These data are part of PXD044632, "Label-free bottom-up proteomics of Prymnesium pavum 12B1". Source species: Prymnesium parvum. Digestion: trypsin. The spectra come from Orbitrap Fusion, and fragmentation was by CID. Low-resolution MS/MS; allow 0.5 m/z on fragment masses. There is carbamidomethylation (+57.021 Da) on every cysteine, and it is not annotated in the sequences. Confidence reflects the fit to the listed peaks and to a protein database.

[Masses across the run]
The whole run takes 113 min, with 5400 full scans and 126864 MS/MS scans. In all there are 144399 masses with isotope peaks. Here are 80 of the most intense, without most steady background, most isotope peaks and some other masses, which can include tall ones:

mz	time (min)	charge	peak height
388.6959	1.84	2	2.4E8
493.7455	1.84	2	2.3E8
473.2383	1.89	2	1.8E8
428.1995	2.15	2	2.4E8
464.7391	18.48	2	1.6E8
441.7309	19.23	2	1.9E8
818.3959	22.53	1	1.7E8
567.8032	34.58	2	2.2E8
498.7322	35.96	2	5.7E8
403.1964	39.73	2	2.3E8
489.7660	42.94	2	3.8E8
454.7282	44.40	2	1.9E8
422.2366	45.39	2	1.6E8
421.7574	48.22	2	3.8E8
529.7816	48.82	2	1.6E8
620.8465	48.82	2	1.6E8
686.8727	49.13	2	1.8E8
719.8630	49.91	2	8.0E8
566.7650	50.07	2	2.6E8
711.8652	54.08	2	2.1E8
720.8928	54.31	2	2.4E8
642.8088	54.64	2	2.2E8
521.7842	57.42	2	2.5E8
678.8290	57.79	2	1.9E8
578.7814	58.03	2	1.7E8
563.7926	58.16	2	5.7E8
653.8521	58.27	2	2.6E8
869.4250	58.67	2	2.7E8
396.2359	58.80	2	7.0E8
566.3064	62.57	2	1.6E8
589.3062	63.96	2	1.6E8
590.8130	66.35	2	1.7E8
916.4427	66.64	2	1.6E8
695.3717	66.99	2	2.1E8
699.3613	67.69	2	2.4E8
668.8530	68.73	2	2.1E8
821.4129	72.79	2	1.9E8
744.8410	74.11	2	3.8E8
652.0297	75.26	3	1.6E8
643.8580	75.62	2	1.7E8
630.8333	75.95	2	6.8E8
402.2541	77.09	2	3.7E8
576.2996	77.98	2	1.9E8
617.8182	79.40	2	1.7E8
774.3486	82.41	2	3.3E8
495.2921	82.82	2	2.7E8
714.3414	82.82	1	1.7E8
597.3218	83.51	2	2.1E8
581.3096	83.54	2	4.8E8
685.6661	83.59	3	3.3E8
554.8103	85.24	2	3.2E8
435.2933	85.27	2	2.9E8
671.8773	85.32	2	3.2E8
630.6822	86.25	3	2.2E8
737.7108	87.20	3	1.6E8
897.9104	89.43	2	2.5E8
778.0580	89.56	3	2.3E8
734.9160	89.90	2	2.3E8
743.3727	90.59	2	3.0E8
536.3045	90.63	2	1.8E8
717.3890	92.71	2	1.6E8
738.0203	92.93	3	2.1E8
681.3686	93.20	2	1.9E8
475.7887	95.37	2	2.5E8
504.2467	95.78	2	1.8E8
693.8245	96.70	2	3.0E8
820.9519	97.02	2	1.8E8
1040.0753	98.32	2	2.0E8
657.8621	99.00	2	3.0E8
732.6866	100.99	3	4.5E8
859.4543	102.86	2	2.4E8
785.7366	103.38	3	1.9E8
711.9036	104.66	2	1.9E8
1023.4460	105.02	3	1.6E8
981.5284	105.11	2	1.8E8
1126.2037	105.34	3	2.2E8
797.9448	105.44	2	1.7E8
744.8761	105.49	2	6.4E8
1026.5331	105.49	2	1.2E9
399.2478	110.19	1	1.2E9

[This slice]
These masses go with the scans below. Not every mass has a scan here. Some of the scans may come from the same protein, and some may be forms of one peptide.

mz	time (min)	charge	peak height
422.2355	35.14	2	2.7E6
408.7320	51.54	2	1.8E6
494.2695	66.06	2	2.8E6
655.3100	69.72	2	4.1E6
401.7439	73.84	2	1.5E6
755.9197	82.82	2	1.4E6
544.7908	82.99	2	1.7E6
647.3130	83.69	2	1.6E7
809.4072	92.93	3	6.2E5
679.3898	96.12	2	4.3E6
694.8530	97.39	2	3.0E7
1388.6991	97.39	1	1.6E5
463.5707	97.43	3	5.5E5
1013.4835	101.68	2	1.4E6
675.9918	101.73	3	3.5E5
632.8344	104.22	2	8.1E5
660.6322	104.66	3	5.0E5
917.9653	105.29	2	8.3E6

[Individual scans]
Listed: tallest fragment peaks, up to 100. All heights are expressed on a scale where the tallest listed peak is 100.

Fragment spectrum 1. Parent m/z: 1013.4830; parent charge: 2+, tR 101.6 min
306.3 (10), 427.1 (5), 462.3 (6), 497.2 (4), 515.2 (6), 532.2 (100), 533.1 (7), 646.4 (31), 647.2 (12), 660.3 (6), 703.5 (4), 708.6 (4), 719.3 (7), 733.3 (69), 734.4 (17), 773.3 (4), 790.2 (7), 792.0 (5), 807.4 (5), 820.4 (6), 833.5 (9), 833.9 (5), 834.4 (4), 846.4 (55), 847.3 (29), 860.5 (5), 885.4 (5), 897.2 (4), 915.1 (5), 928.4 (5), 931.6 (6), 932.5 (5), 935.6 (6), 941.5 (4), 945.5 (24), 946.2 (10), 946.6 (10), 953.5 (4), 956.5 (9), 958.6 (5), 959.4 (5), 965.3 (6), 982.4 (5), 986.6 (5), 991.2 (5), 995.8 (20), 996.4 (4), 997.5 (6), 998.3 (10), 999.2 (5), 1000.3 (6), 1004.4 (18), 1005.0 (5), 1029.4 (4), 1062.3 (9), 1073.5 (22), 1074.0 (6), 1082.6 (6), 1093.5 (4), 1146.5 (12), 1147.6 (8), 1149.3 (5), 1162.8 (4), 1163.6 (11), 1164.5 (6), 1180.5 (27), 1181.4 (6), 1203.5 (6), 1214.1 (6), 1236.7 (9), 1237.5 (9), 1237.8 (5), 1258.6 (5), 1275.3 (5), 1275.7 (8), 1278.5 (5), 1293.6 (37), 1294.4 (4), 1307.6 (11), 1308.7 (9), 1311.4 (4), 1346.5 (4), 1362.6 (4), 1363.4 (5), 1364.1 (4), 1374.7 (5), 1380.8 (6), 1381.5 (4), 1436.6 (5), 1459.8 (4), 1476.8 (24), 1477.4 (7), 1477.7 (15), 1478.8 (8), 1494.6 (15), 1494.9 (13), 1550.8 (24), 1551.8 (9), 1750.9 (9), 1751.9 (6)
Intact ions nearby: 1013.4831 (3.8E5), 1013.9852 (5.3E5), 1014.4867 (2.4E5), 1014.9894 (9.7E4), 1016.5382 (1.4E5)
Peak assignments: 306.3 y2, 532.2 y4, 646.4 y5, 733.3 y6, 846.4 y7, 945.5 y8, 1073.5 y9, 1236.7 y10, 1307.6 y11, 1436.6 y12, 1550.8 y13, 1750.9 y15, 719.3 b6, 790.2 b7, 953.5 b8, 1180.5 b10, 1293.6 b11, 1380.8 b12, 1494.6 b13, 515.2 y4-17, 928.4 y8-17, 773.3 b7-17, 1163.6 b10-17, 1275.7 b11-18, 1362.6 b12-18, 1476.8 b13-18, 1004.4 precursor-18^2, 533.1 y4+i, 647.2 y5+i, 734.4 y6+i, 847.3 y7+i, 1164.5 b10-17+i, 1181.4 b10+i, 1308.7 y11+i, 1551.8 y13+i, 1751.9 y15+i
First choice: FQSINEAYQVLSNPEMR 0.99

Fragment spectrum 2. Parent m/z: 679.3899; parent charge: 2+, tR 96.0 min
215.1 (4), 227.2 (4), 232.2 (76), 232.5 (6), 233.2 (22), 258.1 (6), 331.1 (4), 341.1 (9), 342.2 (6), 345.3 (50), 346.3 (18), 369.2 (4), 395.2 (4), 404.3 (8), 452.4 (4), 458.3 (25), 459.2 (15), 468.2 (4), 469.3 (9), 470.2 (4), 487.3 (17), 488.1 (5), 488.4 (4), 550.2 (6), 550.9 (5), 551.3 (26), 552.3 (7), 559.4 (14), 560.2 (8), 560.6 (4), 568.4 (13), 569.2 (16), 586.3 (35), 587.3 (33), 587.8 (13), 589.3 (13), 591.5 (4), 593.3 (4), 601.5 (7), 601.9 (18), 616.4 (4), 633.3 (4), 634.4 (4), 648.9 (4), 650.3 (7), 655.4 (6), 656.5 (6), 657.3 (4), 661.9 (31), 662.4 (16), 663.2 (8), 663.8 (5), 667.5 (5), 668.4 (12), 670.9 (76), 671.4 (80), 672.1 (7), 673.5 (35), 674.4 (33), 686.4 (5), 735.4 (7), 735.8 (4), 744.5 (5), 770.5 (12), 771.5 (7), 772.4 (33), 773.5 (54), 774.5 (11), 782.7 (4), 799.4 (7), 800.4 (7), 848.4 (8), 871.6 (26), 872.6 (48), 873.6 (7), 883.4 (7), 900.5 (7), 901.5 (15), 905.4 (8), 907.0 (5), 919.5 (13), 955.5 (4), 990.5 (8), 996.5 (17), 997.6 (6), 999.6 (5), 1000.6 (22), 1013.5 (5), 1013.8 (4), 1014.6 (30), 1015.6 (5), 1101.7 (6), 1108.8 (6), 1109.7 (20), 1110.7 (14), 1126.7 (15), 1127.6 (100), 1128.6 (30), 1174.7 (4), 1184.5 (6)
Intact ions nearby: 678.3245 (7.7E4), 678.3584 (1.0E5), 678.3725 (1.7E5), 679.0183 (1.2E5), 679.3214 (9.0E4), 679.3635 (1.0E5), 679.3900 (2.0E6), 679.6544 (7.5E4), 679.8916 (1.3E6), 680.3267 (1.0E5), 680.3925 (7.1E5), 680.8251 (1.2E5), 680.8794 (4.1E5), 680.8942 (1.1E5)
Peak assignments: 232.2 y2, 345.3 y3, 458.3 y4, 559.4 y5, 673.5 y6, 772.4 y7, 871.6 y8, 999.6 y9, 550.9 y10^2, 258.1 b3, 487.3 b5, 586.3 b6, 799.4 b8, 900.5 b9, 1013.5 b10, 1126.7 b11, 215.1 y2-17, 655.4 y6-18, 341.1 b4-18, 469.3 b5-18, 568.4 b6-18, 569.2 b6-17, 668.4 b7-17, 883.4 b9-17, 996.5 b10-17, 1109.7 b11-17, 331.1 a4, 488.1 b5+i, 997.6 b10-17+i, 1110.7 b11-17+i
First choice: GVTTQVVNTILGR 0.99

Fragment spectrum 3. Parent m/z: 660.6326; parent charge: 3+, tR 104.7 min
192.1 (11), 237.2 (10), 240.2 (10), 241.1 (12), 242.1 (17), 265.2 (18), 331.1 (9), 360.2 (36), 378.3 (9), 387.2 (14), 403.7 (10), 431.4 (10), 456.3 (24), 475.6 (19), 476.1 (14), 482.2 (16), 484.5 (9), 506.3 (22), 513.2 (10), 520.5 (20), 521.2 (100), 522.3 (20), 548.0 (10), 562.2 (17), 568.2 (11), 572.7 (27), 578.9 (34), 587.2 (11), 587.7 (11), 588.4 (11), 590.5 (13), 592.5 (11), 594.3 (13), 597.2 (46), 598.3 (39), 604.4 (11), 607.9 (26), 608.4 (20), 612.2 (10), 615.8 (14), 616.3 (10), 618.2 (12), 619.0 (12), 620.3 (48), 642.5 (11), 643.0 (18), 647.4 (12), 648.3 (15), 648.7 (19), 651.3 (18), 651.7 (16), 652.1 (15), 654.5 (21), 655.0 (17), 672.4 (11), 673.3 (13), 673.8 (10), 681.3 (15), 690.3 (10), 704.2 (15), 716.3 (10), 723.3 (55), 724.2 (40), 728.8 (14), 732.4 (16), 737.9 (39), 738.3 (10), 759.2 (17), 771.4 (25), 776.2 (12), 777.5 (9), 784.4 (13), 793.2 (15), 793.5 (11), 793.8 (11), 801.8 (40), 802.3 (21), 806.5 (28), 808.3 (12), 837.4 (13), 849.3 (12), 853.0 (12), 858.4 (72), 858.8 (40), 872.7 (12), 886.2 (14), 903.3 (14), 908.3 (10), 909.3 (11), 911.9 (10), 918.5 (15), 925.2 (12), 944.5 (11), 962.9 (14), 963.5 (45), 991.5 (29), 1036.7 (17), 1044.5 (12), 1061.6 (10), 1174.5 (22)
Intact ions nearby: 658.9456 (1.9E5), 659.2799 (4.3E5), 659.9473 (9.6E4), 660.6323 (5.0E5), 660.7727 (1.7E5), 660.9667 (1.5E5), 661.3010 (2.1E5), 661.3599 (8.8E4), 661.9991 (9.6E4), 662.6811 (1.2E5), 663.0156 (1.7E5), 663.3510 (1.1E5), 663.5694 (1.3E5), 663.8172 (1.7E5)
Peak assignments: 521.2 y4, 620.3 y5, 806.5 y6, 615.8 y10^2, 673.3 y11^2, 737.9 y12^2, 801.8 y13^2, 858.4 y14^2, 265.2 b2, 506.3 b4, 1174.5 b10, 360.2 b3-18, 237.2 a2, 587.7 b10^2 or y9^2, 522.3 y4+i
First choice: YTIQEDGHTEWVSCVR 0.99

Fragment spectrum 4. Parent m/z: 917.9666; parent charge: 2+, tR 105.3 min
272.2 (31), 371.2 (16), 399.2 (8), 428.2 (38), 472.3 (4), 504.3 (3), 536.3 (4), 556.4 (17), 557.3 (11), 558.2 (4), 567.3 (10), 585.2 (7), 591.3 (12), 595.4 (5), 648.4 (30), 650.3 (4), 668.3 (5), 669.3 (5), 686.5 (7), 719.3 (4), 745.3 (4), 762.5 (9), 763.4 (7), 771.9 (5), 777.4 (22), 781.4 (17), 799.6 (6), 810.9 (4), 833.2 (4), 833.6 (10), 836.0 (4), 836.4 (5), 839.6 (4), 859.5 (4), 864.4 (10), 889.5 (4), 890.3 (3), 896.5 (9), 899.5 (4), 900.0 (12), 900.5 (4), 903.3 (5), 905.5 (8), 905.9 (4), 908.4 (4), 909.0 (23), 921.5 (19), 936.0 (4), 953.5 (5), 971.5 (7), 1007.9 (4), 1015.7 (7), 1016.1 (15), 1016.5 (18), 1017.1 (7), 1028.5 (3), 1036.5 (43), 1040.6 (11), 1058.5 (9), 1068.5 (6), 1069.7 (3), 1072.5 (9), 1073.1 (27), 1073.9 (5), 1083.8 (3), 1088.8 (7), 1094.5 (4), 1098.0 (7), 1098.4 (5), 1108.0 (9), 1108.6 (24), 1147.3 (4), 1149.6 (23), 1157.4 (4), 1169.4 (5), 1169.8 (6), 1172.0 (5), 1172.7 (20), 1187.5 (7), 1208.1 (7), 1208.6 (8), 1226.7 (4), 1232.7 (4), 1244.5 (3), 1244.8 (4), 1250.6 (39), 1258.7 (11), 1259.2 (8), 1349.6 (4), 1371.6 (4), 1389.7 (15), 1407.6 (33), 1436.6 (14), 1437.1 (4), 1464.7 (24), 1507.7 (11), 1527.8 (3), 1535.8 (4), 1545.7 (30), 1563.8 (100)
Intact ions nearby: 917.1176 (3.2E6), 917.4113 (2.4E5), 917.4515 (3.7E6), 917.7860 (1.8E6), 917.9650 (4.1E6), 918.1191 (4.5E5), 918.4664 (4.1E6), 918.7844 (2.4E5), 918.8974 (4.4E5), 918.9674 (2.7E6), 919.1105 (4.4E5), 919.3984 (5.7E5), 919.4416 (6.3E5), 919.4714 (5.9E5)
Peak assignments: 272.2 y2, 371.2 y3, 428.2 y4, 591.3 y5, 648.4 y6, 777.4 y7, 864.4 y8, 921.5 y9, 1036.5 y10, 1149.6 y11, 1250.6 y12, 1436.6 y13, 1507.7 y14, 810.9 y15^2, 399.2 b4, 686.5 b6, 971.5 b9, 1058.5 b10, 1187.5 b11, 1407.6 b13, 1464.7 b14, 1563.8 b15, 1232.7 y12-18, 567.3 b5-18, 781.4 b7-18, 896.5 b8-18, 953.5 b9-18, 1040.6 b10-18, 1226.7 b12-18, 1389.7 b13-18, 1545.7 b15-18, 1535.8 a15, 909.0 precursor-18^2
First choice: TIIAWTLDGSEGYGVPR 0.99

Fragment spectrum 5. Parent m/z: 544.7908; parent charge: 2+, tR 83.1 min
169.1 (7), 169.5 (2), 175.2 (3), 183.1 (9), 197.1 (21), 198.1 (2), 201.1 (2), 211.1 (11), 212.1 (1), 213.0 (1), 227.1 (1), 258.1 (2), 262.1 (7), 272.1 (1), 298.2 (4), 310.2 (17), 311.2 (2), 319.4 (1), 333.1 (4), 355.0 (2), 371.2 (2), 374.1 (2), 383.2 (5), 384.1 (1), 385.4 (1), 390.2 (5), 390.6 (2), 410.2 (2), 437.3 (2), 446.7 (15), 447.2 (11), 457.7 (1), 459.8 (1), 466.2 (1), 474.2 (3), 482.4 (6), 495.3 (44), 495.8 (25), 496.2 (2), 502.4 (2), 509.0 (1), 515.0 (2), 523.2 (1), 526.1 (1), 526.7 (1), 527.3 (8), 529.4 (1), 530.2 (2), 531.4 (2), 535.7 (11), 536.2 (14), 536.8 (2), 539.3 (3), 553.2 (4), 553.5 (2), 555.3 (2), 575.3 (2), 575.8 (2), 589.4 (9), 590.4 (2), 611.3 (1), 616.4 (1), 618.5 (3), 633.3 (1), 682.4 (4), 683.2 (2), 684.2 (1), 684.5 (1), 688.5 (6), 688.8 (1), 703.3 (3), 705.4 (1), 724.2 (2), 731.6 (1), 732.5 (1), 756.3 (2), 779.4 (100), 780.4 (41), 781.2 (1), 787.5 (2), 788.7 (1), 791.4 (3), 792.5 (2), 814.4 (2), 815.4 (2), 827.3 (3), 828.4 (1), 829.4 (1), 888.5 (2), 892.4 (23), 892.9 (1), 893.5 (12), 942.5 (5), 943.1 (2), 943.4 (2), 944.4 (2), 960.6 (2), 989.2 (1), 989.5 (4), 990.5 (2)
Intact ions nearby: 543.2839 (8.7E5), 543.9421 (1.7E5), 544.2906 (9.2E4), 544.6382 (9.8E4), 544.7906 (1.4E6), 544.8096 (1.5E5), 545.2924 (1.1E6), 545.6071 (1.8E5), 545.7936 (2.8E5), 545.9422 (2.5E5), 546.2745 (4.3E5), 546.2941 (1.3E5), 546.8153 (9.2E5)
Peak assignments: 553.2 y4, 682.4 y5, 779.4 y6, 892.4 y7, 446.7 y7^2, 989.5 y8, 495.3 y8^2, 197.1 b2, 310.2 b3, 814.4 b7, 942.5 b8, 169.1 a2, 535.7 precursor-18^2, 683.2 y5+i, 780.4 y6+i, 990.5 y8+i
First choice: VPLPEFMQK 0.99

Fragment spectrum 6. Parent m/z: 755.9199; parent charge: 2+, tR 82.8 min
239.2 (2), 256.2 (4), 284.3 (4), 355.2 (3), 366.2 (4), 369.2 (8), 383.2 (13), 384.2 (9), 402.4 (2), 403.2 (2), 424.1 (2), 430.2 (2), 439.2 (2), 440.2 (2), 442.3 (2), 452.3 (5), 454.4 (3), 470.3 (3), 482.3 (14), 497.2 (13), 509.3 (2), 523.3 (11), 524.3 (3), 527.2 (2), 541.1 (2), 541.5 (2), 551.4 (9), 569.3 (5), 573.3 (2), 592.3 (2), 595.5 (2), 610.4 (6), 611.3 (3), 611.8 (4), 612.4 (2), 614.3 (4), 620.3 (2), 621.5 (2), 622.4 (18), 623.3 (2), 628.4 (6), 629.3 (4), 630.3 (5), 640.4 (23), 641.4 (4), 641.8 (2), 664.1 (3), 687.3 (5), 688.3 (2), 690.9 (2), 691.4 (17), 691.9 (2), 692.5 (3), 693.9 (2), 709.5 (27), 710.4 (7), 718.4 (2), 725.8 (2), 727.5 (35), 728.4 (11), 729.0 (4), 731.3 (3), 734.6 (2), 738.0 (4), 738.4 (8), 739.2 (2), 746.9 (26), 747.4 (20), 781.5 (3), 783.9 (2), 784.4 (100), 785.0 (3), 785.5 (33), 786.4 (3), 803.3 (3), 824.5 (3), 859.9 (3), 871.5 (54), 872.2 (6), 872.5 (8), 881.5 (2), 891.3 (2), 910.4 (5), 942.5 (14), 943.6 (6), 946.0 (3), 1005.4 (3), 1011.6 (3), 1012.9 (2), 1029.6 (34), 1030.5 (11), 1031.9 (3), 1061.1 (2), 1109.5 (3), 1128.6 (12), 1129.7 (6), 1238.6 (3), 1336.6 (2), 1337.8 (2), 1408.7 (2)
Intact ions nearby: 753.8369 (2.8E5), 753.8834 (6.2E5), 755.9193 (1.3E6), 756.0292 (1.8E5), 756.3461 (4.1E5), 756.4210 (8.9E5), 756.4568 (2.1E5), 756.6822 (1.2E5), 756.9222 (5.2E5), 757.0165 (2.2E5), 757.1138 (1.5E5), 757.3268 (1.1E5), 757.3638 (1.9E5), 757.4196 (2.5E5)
Peak assignments: 630.3 y6, 687.3 y7, 784.4 y8, 871.5 y9, 942.5 y10, 1029.6 y11, 1128.6 y12, 614.3 y13^2, 284.3 b3, 383.2 b4, 482.3 b5, 569.3 b6, 640.4 b7, 727.5 b8, 824.5 b9, 881.5 b10, 1011.6 y11-18, 551.4 b6-18, 622.4 b7-18, 709.5 b8-18, 256.2 a3, 454.4 a5, 541.5 a6, 746.9 precursor-18^2, 623.3 b7-18+i, 641.4 b7+i, 688.3 y7+i, 710.4 b8-18+i, 728.4 b8+i, 943.6 y10+i, 1030.5 y11+i, 1129.7 y12+i
First choice: IAVVVSASPGPMGGLR 0.99

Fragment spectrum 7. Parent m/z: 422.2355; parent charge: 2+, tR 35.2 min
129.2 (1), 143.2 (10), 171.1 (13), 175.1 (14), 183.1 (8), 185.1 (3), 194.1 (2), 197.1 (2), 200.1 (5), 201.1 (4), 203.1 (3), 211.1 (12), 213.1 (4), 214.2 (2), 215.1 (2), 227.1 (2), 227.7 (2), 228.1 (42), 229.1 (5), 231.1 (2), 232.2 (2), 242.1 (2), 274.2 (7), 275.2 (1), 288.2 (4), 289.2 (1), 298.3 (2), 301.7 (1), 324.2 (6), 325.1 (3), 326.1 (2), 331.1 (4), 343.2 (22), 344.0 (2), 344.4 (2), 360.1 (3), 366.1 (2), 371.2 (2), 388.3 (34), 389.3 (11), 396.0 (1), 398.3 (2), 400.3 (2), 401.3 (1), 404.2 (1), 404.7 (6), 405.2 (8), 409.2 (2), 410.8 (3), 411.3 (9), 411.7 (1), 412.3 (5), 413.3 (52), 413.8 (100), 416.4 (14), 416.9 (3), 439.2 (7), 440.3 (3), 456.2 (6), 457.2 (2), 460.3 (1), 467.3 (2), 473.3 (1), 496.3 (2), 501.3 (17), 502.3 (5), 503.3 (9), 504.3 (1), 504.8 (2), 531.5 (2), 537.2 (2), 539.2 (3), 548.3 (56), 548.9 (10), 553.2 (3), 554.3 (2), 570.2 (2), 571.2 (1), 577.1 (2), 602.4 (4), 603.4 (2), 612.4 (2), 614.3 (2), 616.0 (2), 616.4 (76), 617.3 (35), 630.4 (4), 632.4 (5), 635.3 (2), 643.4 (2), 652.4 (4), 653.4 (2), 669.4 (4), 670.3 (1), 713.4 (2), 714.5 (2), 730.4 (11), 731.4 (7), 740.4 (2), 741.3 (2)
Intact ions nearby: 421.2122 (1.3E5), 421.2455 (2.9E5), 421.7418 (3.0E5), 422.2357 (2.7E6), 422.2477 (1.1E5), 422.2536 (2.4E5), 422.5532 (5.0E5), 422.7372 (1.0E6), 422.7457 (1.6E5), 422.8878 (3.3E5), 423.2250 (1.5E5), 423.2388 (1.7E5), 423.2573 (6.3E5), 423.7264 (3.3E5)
Peak assignments: 175.1 y1, 274.2 y2, 388.3 y3, 501.3 y4, 616.4 y5, 730.4 y6, 228.1 b2, 343.2 b3, 456.2 b4, 669.4 b6, 211.1 b2-17, 439.2 b4-17, 553.2 b5-17, 652.4 b6-17, 200.1 a2, 413.3 precursor-18^2, 389.3 y3+i, 457.2 b4+i, 502.3 y4+i, 617.3 y5+i, 653.4 b6-17+i, 670.3 b6+i, 731.4 y6+i
First choice: LNDLNVR 0.99

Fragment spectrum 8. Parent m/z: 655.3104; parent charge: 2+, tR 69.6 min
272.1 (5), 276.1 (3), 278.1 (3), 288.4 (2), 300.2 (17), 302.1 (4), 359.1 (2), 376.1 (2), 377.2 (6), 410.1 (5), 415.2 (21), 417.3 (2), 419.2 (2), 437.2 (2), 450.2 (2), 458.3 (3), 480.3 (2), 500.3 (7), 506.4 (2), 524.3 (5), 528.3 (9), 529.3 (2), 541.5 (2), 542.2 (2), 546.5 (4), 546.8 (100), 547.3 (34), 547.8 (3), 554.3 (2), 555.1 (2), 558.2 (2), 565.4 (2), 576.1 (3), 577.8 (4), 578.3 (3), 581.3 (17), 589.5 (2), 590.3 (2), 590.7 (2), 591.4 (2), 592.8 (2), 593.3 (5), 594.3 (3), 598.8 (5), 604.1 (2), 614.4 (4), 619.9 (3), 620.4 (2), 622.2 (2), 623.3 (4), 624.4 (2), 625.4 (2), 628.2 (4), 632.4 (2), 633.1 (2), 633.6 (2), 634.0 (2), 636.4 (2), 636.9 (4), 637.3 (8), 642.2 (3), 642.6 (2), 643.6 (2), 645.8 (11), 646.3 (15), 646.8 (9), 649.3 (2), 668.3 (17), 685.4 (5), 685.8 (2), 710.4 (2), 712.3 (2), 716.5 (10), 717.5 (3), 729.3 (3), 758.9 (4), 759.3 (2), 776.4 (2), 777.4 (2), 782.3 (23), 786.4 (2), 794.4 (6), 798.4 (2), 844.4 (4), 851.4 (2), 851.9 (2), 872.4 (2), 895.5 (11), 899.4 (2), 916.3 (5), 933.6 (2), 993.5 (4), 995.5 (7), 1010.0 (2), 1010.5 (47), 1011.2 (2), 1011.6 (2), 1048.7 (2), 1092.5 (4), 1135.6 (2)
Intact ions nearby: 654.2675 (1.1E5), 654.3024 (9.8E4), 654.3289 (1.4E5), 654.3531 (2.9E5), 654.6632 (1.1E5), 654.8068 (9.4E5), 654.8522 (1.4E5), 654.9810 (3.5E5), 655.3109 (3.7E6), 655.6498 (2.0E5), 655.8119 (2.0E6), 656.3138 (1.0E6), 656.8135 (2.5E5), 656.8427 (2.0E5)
Peak assignments: 377.2 y3, 524.3 y4, 581.3 y5, 668.3 y6, 782.3 y7, 895.5 y8, 1010.5 y9, 598.8 y10^2, 300.2 b2, 415.2 b3, 528.3 b4, 729.3 b6, 786.4 b7, 993.5 y9-17, 625.4 b5-17, 272.1 a2, 500.3 a4, 646.3 precursor-18^2, 529.3 b4+i
First choice: LWDLNSGM[Oxidation]TTR 0.99

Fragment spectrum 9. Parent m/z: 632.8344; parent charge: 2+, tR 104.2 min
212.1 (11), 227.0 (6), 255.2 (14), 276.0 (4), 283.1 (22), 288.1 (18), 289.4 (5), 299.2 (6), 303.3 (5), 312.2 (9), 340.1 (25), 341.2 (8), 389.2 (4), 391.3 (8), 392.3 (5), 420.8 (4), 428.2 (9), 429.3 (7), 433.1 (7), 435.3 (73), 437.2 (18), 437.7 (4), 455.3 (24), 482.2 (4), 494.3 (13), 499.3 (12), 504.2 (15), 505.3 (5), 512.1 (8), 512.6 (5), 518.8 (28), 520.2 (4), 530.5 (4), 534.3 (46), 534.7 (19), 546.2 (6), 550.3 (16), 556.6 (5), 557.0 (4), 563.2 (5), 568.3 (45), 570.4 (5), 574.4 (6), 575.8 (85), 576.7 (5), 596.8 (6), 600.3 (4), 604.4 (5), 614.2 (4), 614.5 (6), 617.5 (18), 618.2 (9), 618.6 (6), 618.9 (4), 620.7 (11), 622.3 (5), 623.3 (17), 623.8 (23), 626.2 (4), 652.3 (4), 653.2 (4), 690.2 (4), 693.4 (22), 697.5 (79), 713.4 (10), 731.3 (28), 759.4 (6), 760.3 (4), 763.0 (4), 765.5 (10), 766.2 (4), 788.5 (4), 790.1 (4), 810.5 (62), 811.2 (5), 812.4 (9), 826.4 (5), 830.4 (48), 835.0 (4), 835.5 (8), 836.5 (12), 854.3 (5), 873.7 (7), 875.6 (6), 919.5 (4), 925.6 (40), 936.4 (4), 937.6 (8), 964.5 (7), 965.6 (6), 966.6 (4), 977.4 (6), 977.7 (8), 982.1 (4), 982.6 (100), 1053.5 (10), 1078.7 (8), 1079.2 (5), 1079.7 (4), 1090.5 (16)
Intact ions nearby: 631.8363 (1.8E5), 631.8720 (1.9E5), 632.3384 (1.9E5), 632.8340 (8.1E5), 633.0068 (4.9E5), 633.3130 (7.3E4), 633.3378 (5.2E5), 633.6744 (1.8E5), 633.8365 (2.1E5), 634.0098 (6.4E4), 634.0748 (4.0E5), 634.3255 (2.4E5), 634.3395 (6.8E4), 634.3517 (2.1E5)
Peak assignments: 288.1 y2, 435.3 y3, 534.3 y4, 697.5 y5, 810.5 y6, 925.6 y7, 982.6 y8, 1053.5 y9, 575.8 y10^2, 212.1 b3, 283.1 b4, 340.1 b5, 455.3 b6, 568.3 b7, 731.3 b8, 830.4 b9, 1090.5 b11, 964.5 y8-18, 437.2 b6-18, 550.3 b7-18, 713.4 b8-18, 812.4 b9-18, 255.2 a4, 312.2 a5, 623.8 precursor-18^2
First choice: GGPAGDLYVFLR 0.99

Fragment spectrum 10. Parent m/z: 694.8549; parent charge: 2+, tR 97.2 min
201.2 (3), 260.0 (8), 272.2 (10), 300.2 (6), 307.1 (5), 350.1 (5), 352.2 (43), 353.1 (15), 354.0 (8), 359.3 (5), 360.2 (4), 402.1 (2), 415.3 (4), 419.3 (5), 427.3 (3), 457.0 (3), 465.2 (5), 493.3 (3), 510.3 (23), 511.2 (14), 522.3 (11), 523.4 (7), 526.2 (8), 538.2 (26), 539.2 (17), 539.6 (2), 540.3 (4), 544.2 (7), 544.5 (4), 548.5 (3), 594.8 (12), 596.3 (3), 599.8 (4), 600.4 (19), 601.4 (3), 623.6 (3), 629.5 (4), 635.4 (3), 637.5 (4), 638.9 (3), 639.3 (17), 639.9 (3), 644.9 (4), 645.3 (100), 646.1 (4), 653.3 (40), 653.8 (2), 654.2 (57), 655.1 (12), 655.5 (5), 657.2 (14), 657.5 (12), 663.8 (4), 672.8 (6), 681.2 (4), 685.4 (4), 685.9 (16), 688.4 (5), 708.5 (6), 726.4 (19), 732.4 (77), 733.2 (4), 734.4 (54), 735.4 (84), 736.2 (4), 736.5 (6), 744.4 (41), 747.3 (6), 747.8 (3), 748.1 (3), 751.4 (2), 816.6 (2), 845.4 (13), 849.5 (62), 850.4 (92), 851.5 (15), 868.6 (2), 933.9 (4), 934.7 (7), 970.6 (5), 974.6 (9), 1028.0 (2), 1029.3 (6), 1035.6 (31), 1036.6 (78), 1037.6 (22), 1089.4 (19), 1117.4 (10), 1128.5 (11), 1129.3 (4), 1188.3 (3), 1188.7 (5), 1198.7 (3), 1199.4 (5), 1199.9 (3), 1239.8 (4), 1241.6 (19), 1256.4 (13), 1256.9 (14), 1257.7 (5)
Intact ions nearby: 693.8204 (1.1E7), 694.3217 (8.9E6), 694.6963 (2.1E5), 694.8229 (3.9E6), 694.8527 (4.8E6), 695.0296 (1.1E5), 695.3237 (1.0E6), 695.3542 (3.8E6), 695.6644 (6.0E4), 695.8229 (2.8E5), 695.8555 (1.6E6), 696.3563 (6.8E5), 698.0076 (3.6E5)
Peak assignments: 419.3 y3, 645.3 y5, 732.4 y6, 845.4 y7, 974.6 y8, 1089.4 y9, 1188.7 y10, 594.8 y10^2, 201.2 b2, 300.2 b3, 415.3 b4, 544.2 b5, 657.2 b6, 744.4 b7, 970.6 b9, 1117.4 b10, 526.2 b5-18, 639.3 b6-18, 726.4 b7-18, 272.2 y2 or a3, 685.9 precursor-18^2, 733.2 y6+i
First choice: SIVDELSPEFPR 0.99

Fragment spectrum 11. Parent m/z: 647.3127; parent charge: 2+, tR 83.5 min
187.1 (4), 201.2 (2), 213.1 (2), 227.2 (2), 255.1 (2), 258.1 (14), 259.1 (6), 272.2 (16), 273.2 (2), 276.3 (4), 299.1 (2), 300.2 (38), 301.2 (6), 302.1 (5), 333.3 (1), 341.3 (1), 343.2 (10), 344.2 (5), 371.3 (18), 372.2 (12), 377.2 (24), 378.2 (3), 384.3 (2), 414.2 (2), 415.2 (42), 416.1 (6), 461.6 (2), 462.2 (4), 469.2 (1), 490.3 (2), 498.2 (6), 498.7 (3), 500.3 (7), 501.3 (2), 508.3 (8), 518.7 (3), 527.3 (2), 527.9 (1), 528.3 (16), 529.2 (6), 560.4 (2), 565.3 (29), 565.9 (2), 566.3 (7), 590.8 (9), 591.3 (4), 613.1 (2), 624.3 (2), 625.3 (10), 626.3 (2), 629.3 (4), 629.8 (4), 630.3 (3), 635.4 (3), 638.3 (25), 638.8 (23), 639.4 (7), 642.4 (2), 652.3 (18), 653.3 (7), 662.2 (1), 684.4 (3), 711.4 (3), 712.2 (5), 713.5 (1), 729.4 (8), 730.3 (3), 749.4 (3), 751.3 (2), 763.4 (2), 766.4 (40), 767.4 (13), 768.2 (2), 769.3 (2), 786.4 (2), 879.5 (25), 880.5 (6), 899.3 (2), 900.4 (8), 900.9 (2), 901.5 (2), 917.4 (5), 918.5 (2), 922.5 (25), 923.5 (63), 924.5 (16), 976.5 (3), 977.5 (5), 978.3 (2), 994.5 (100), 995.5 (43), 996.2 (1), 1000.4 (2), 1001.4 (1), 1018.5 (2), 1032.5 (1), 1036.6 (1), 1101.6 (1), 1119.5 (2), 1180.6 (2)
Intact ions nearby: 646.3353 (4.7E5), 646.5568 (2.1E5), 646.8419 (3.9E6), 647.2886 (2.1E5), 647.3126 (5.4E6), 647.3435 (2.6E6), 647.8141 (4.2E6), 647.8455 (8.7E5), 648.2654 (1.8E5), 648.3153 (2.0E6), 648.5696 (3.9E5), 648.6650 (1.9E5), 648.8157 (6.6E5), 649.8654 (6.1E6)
Relative to scan 8, the neutral mass is about 16.00 Da lighter. Recurring here: that scan's b2, b3, b4, b6 and y3. Moved by the same mass: that scan's y4 to 508.3, y5 to 565.3, y6 to 652.3, y7 to 766.4, y8 to 879.5.
Peak assignments: 276.3 y2, 377.2 y3, 508.3 y4, 565.3 y5, 652.3 y6, 766.4 y7, 879.5 y8, 994.5 y9, 590.8 y10^2, 300.2 b2, 415.2 b3, 528.3 b4, 729.4 b6, 917.4 b8, 258.1 y2-18, 490.3 y4-18, 635.4 y6-17, 749.4 y7-17, 976.5 y9-18, 977.5 y9-17, 625.3 b5-17, 711.4 b6-18, 899.3 b8-18, 900.4 b8-17, 272.2 a2, 500.3 a4, 638.3 precursor-18^2, 378.2 y3+i, 416.1 b3+i, 529.2 b4+i, 626.3 b5-17+i, 653.3 y6+i, 730.3 b6+i, 767.4 y7+i, 880.5 y8+i, 918.5 b8+i, 978.3 y9-17+i, 995.5 y9+i
First choice: LWDLNSGMTTR 0.99

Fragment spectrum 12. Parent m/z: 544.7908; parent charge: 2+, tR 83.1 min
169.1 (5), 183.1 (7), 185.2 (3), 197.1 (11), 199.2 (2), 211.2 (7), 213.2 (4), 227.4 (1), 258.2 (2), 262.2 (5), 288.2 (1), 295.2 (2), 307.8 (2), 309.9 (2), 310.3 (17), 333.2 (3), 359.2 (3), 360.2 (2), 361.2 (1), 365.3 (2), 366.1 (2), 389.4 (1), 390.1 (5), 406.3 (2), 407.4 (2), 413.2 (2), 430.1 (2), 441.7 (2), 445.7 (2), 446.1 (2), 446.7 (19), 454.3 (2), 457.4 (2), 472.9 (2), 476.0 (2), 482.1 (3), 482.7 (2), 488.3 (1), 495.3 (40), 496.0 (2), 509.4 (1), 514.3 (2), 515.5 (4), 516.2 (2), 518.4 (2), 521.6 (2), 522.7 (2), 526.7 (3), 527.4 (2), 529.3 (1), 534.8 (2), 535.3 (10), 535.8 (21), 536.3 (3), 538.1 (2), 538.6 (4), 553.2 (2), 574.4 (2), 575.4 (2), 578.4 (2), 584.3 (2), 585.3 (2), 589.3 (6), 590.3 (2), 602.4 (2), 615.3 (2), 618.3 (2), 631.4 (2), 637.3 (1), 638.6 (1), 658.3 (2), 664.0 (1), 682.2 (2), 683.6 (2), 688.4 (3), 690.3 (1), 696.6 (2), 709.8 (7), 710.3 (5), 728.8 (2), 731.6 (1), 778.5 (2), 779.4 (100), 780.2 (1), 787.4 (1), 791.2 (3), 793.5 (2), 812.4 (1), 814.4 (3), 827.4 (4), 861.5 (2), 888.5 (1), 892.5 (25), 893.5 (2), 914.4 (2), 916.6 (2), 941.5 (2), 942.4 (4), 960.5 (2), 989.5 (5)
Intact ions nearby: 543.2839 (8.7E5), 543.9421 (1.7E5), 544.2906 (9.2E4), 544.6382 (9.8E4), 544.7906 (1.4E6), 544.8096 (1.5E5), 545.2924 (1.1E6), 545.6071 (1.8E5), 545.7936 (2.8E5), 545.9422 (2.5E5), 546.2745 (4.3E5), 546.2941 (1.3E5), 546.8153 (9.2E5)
Same precursor as scan 5 and at about the same time. The peaks in common include that scan's b7, b8, y5, y6, y7, y7^2, y8 and y8^2.
Peak assignments: 682.2 y5, 779.4 y6, 892.5 y7, 446.7 y7^2, 989.5 y8, 495.3 y8^2, 197.1 b2, 310.3 b3, 814.4 b7, 942.4 b8, 169.1 a2, 535.8 precursor-18^2, 780.2 y6+i, 893.5 y7+i
First choice: VPLPEFMQK 0.99

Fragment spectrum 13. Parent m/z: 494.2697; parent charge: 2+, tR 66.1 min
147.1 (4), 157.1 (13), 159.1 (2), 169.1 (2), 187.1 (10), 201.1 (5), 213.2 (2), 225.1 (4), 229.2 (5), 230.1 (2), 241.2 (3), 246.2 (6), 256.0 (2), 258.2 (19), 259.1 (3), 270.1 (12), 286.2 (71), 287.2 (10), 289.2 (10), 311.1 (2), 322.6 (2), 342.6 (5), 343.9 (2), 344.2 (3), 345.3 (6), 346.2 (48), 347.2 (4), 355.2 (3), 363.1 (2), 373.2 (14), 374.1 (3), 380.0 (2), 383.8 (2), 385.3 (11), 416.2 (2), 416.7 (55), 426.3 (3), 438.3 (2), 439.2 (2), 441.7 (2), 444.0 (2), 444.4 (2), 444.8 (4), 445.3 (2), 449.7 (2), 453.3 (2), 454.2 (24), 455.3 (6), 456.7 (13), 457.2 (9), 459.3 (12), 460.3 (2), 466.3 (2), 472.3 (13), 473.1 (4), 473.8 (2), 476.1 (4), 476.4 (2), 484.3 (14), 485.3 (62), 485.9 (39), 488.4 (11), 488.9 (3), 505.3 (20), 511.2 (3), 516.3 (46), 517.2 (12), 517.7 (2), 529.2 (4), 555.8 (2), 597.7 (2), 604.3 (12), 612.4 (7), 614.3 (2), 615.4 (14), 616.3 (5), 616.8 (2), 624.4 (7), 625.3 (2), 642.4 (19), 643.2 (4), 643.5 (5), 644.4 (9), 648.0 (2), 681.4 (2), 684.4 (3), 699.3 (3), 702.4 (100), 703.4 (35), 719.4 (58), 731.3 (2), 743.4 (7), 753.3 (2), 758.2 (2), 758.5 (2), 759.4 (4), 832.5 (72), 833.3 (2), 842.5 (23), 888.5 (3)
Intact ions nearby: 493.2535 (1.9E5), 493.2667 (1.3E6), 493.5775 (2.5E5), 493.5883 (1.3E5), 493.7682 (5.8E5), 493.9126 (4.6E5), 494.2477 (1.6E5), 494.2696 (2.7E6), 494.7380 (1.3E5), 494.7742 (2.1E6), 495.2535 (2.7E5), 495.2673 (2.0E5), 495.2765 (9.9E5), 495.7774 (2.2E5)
Peak assignments: 289.2 y3, 346.2 y4, 459.3 y5, 516.3 y6, 615.4 y7, 702.4 y8, 888.5 y9, 444.8 y9^2, 286.2 b2, 373.2 b3, 472.3 b4, 529.2 b5, 642.4 b6, 699.3 b7, 684.4 y8-18, 355.2 b3-18, 454.2 b4-18, 511.2 b5-18, 624.4 b6-18, 258.2 a2, 345.3 a3, 485.3 precursor-18^2, 374.1 b3+i, 460.3 y5+i, 473.1 b4+i, 517.2 y6+i, 616.3 y7+i, 625.3 b6-18+i, 703.4 y8+i
First choice: VWSVGIGGRG 0.99

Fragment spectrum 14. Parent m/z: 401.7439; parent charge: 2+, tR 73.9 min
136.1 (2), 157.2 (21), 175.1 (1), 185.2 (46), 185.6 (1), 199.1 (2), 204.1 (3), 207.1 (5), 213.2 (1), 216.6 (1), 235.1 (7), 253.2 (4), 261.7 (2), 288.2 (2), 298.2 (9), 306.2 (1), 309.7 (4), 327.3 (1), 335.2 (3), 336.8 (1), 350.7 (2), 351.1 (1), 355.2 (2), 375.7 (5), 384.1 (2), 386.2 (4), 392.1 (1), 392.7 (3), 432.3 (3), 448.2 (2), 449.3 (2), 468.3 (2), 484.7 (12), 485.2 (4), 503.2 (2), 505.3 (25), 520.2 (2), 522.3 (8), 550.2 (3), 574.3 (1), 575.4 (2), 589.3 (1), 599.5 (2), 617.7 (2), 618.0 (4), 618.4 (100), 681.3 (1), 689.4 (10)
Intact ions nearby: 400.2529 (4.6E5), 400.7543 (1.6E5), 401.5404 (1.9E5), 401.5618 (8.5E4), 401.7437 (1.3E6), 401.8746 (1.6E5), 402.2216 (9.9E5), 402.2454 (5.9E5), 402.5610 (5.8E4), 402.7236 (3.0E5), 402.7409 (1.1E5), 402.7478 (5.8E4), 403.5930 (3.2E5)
Peak assignments: 204.1 y2, 335.2 y3, 505.3 y5, 253.2 y5^2, 618.4 y6, 309.7 y6^2, 689.4 y7, 185.2 b2, 298.2 b3, 355.2 b4, 468.3 b5, 157.2 a2, 392.7 precursor-18^2
First choice: LALGLMGK 0.99

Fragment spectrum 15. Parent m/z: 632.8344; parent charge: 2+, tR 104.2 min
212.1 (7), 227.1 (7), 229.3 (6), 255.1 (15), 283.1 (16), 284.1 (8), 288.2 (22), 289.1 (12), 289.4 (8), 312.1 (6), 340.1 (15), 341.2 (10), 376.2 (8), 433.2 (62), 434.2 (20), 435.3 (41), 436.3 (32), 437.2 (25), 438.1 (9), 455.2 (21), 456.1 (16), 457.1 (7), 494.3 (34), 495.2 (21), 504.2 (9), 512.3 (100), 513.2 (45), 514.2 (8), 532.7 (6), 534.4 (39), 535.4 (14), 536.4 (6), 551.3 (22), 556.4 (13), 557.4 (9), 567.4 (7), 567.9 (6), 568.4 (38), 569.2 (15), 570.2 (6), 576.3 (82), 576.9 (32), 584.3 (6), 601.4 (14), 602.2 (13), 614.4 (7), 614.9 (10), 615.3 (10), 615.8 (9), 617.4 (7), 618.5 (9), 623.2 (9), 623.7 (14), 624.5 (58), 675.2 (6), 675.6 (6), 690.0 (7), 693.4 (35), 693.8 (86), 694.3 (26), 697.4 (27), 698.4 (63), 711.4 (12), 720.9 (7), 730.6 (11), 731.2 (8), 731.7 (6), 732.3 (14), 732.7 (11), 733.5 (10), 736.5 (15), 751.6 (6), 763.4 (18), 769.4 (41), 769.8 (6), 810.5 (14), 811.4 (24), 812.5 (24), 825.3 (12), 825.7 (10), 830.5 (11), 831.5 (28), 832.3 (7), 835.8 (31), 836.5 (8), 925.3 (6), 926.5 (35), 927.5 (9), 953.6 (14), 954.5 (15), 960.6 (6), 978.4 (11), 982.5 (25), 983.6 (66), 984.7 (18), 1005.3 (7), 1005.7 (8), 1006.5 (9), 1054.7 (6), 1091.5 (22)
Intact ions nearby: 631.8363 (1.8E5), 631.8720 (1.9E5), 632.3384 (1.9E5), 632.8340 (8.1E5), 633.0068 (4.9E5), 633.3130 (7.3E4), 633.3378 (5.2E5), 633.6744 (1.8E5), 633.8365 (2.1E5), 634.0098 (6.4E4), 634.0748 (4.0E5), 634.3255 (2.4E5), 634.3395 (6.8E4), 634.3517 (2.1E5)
The same precursor as scan 9 and at about the same time. Shared peaks include scan 9's b9, y2, y3, y4, y5, y6, y8 and y10^2.
Peak assignments: 288.2 y2, 435.3 y3, 534.4 y4, 697.4 y5, 810.5 y6, 982.5 y8, 576.3 y10^2, 212.1 b3, 283.1 b4, 340.1 b5, 455.2 b6, 568.4 b7, 830.5 b9, 812.5 b9-18, 255.1 a4, 623.7 precursor-18^2, 535.4 y4+i, 569.2 b7+i
First choice: GGPAGDLYVFLR 0.99

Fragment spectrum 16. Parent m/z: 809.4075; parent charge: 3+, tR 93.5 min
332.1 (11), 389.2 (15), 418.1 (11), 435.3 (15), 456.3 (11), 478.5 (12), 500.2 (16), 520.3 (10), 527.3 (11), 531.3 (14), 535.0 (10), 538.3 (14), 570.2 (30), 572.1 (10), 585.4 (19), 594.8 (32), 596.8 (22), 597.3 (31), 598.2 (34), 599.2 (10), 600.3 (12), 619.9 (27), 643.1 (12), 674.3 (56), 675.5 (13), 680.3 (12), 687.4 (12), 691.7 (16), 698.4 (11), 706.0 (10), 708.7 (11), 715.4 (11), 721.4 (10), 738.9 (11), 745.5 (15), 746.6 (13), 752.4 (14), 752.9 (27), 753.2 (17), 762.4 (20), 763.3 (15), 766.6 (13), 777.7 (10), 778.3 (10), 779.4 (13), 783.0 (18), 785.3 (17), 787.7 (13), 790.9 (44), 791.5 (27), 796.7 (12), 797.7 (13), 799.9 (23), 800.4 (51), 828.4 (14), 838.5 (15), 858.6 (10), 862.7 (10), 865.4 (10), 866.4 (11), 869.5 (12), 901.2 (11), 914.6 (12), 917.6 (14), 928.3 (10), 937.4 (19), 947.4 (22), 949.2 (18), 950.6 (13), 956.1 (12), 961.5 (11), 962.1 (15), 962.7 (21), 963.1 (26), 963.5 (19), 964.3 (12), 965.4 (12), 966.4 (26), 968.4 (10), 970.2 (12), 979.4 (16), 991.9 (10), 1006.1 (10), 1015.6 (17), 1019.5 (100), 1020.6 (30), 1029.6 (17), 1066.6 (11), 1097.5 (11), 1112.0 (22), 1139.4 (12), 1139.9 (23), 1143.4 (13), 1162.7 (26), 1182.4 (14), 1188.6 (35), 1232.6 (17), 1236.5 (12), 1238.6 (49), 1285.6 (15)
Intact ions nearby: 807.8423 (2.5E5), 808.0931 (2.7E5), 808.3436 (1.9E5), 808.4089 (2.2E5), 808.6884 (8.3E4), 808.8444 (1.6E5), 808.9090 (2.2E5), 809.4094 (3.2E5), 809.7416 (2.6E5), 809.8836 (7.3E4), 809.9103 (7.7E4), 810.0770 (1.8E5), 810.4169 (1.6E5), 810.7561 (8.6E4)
Peak assignments: 389.2 y3, 674.3 y6, 1188.6 y11, 594.8 y11^2, 1015.6 y19^2, 570.2 b11^2, 1238.6 b12, 619.9 b12^2, 762.4 b15^2, 1019.5 b20^2, 675.5 y6+i
First choice: VPTVDGDVELNVPMGTQPSTTIR 0.90

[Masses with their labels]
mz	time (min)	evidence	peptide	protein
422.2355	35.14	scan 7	LNDLNVR	Uncharacterized protein (A0AB34IBE3)
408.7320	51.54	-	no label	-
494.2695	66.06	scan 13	VWSVGIGGRG	Guanine nucleotide-binding protein subunit beta-like protein (A0AB34JS27)
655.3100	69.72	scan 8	LWDLNSGM[Oxidation]TTR	Guanine nucleotide-binding protein subunit beta-like protein (A0AB34JS27)
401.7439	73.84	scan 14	LALGLMGK	GST N-terminal domain-containing protein (A0AB34K7J5)
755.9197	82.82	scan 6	IAVVVSASPGPMGGLR	NADPH-dependent FMN reductase-like domain-containing protein (A0AB34J3X6)
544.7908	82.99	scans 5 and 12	VPLPEFMQK	GST N-terminal domain-containing protein (A0AB34K7J5)
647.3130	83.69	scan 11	LWDLNSGMTTR	Guanine nucleotide-binding protein subunit beta-like protein (A0AB34JS27)
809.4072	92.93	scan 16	VPTVDGDVELNVPMGTQPSTTIR	Uncharacterized protein (A0AB34IBE3)
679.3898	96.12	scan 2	GVTTQVVNTILGR	Uncharacterized protein (A0AB34IBE3)
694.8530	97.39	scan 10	SIVDELSPEFPR	Guanine nucleotide-binding protein subunit beta-like protein (A0AB34JS27)
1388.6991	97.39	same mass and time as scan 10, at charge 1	SIVDELSPEFPR	Guanine nucleotide-binding protein subunit beta-like protein (A0AB34JS27)
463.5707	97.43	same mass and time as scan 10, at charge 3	SIVDELSPEFPR	Guanine nucleotide-binding protein subunit beta-like protein (A0AB34JS27)
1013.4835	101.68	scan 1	FQSINEAYQVLSNPEMR	Uncharacterized protein (A0AB34IBE3)
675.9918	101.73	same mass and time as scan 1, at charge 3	FQSINEAYQVLSNPEMR	Uncharacterized protein (A0AB34IBE3)
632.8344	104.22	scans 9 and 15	GGPAGDLYVFLR	Uncharacterized protein (A0AB34IBE3)
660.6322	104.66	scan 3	YTIQEDGHTEWVSCVR	Guanine nucleotide-binding protein subunit beta-like protein (A0AB34JS27)
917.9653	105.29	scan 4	TIIAWTLDGSEGYGVPR	Guanine nucleotide-binding protein subunit beta-like protein (A0AB34JS27)

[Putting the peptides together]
- Scans 1, 2, 7, 9, 15 and 16: 5 peptides of Uncharacterized protein (AB1Y20_017101, A0AB34IBE3). These scans cover residues 105-121, 228-240, 302-313, 346-368 and 377-383 of its 414 residues.
- Scans 3, 4, 8, 10, 11 and 13: 5 peptides of Guanine nucleotide-binding protein subunit beta-like protein (AB1Y20_019284, A0AB34JS27). These scans cover residues 39-55, 88-98, 139-154, 264-275 and 308-317 of its 317 residues.
- Scans 5, 12 and 14: 2 peptides of GST N-terminal domain-containing protein (AB1Y20_001220, A0AB34K7J5). These scans cover residues 52-59 and 140-148 of its 265 residues.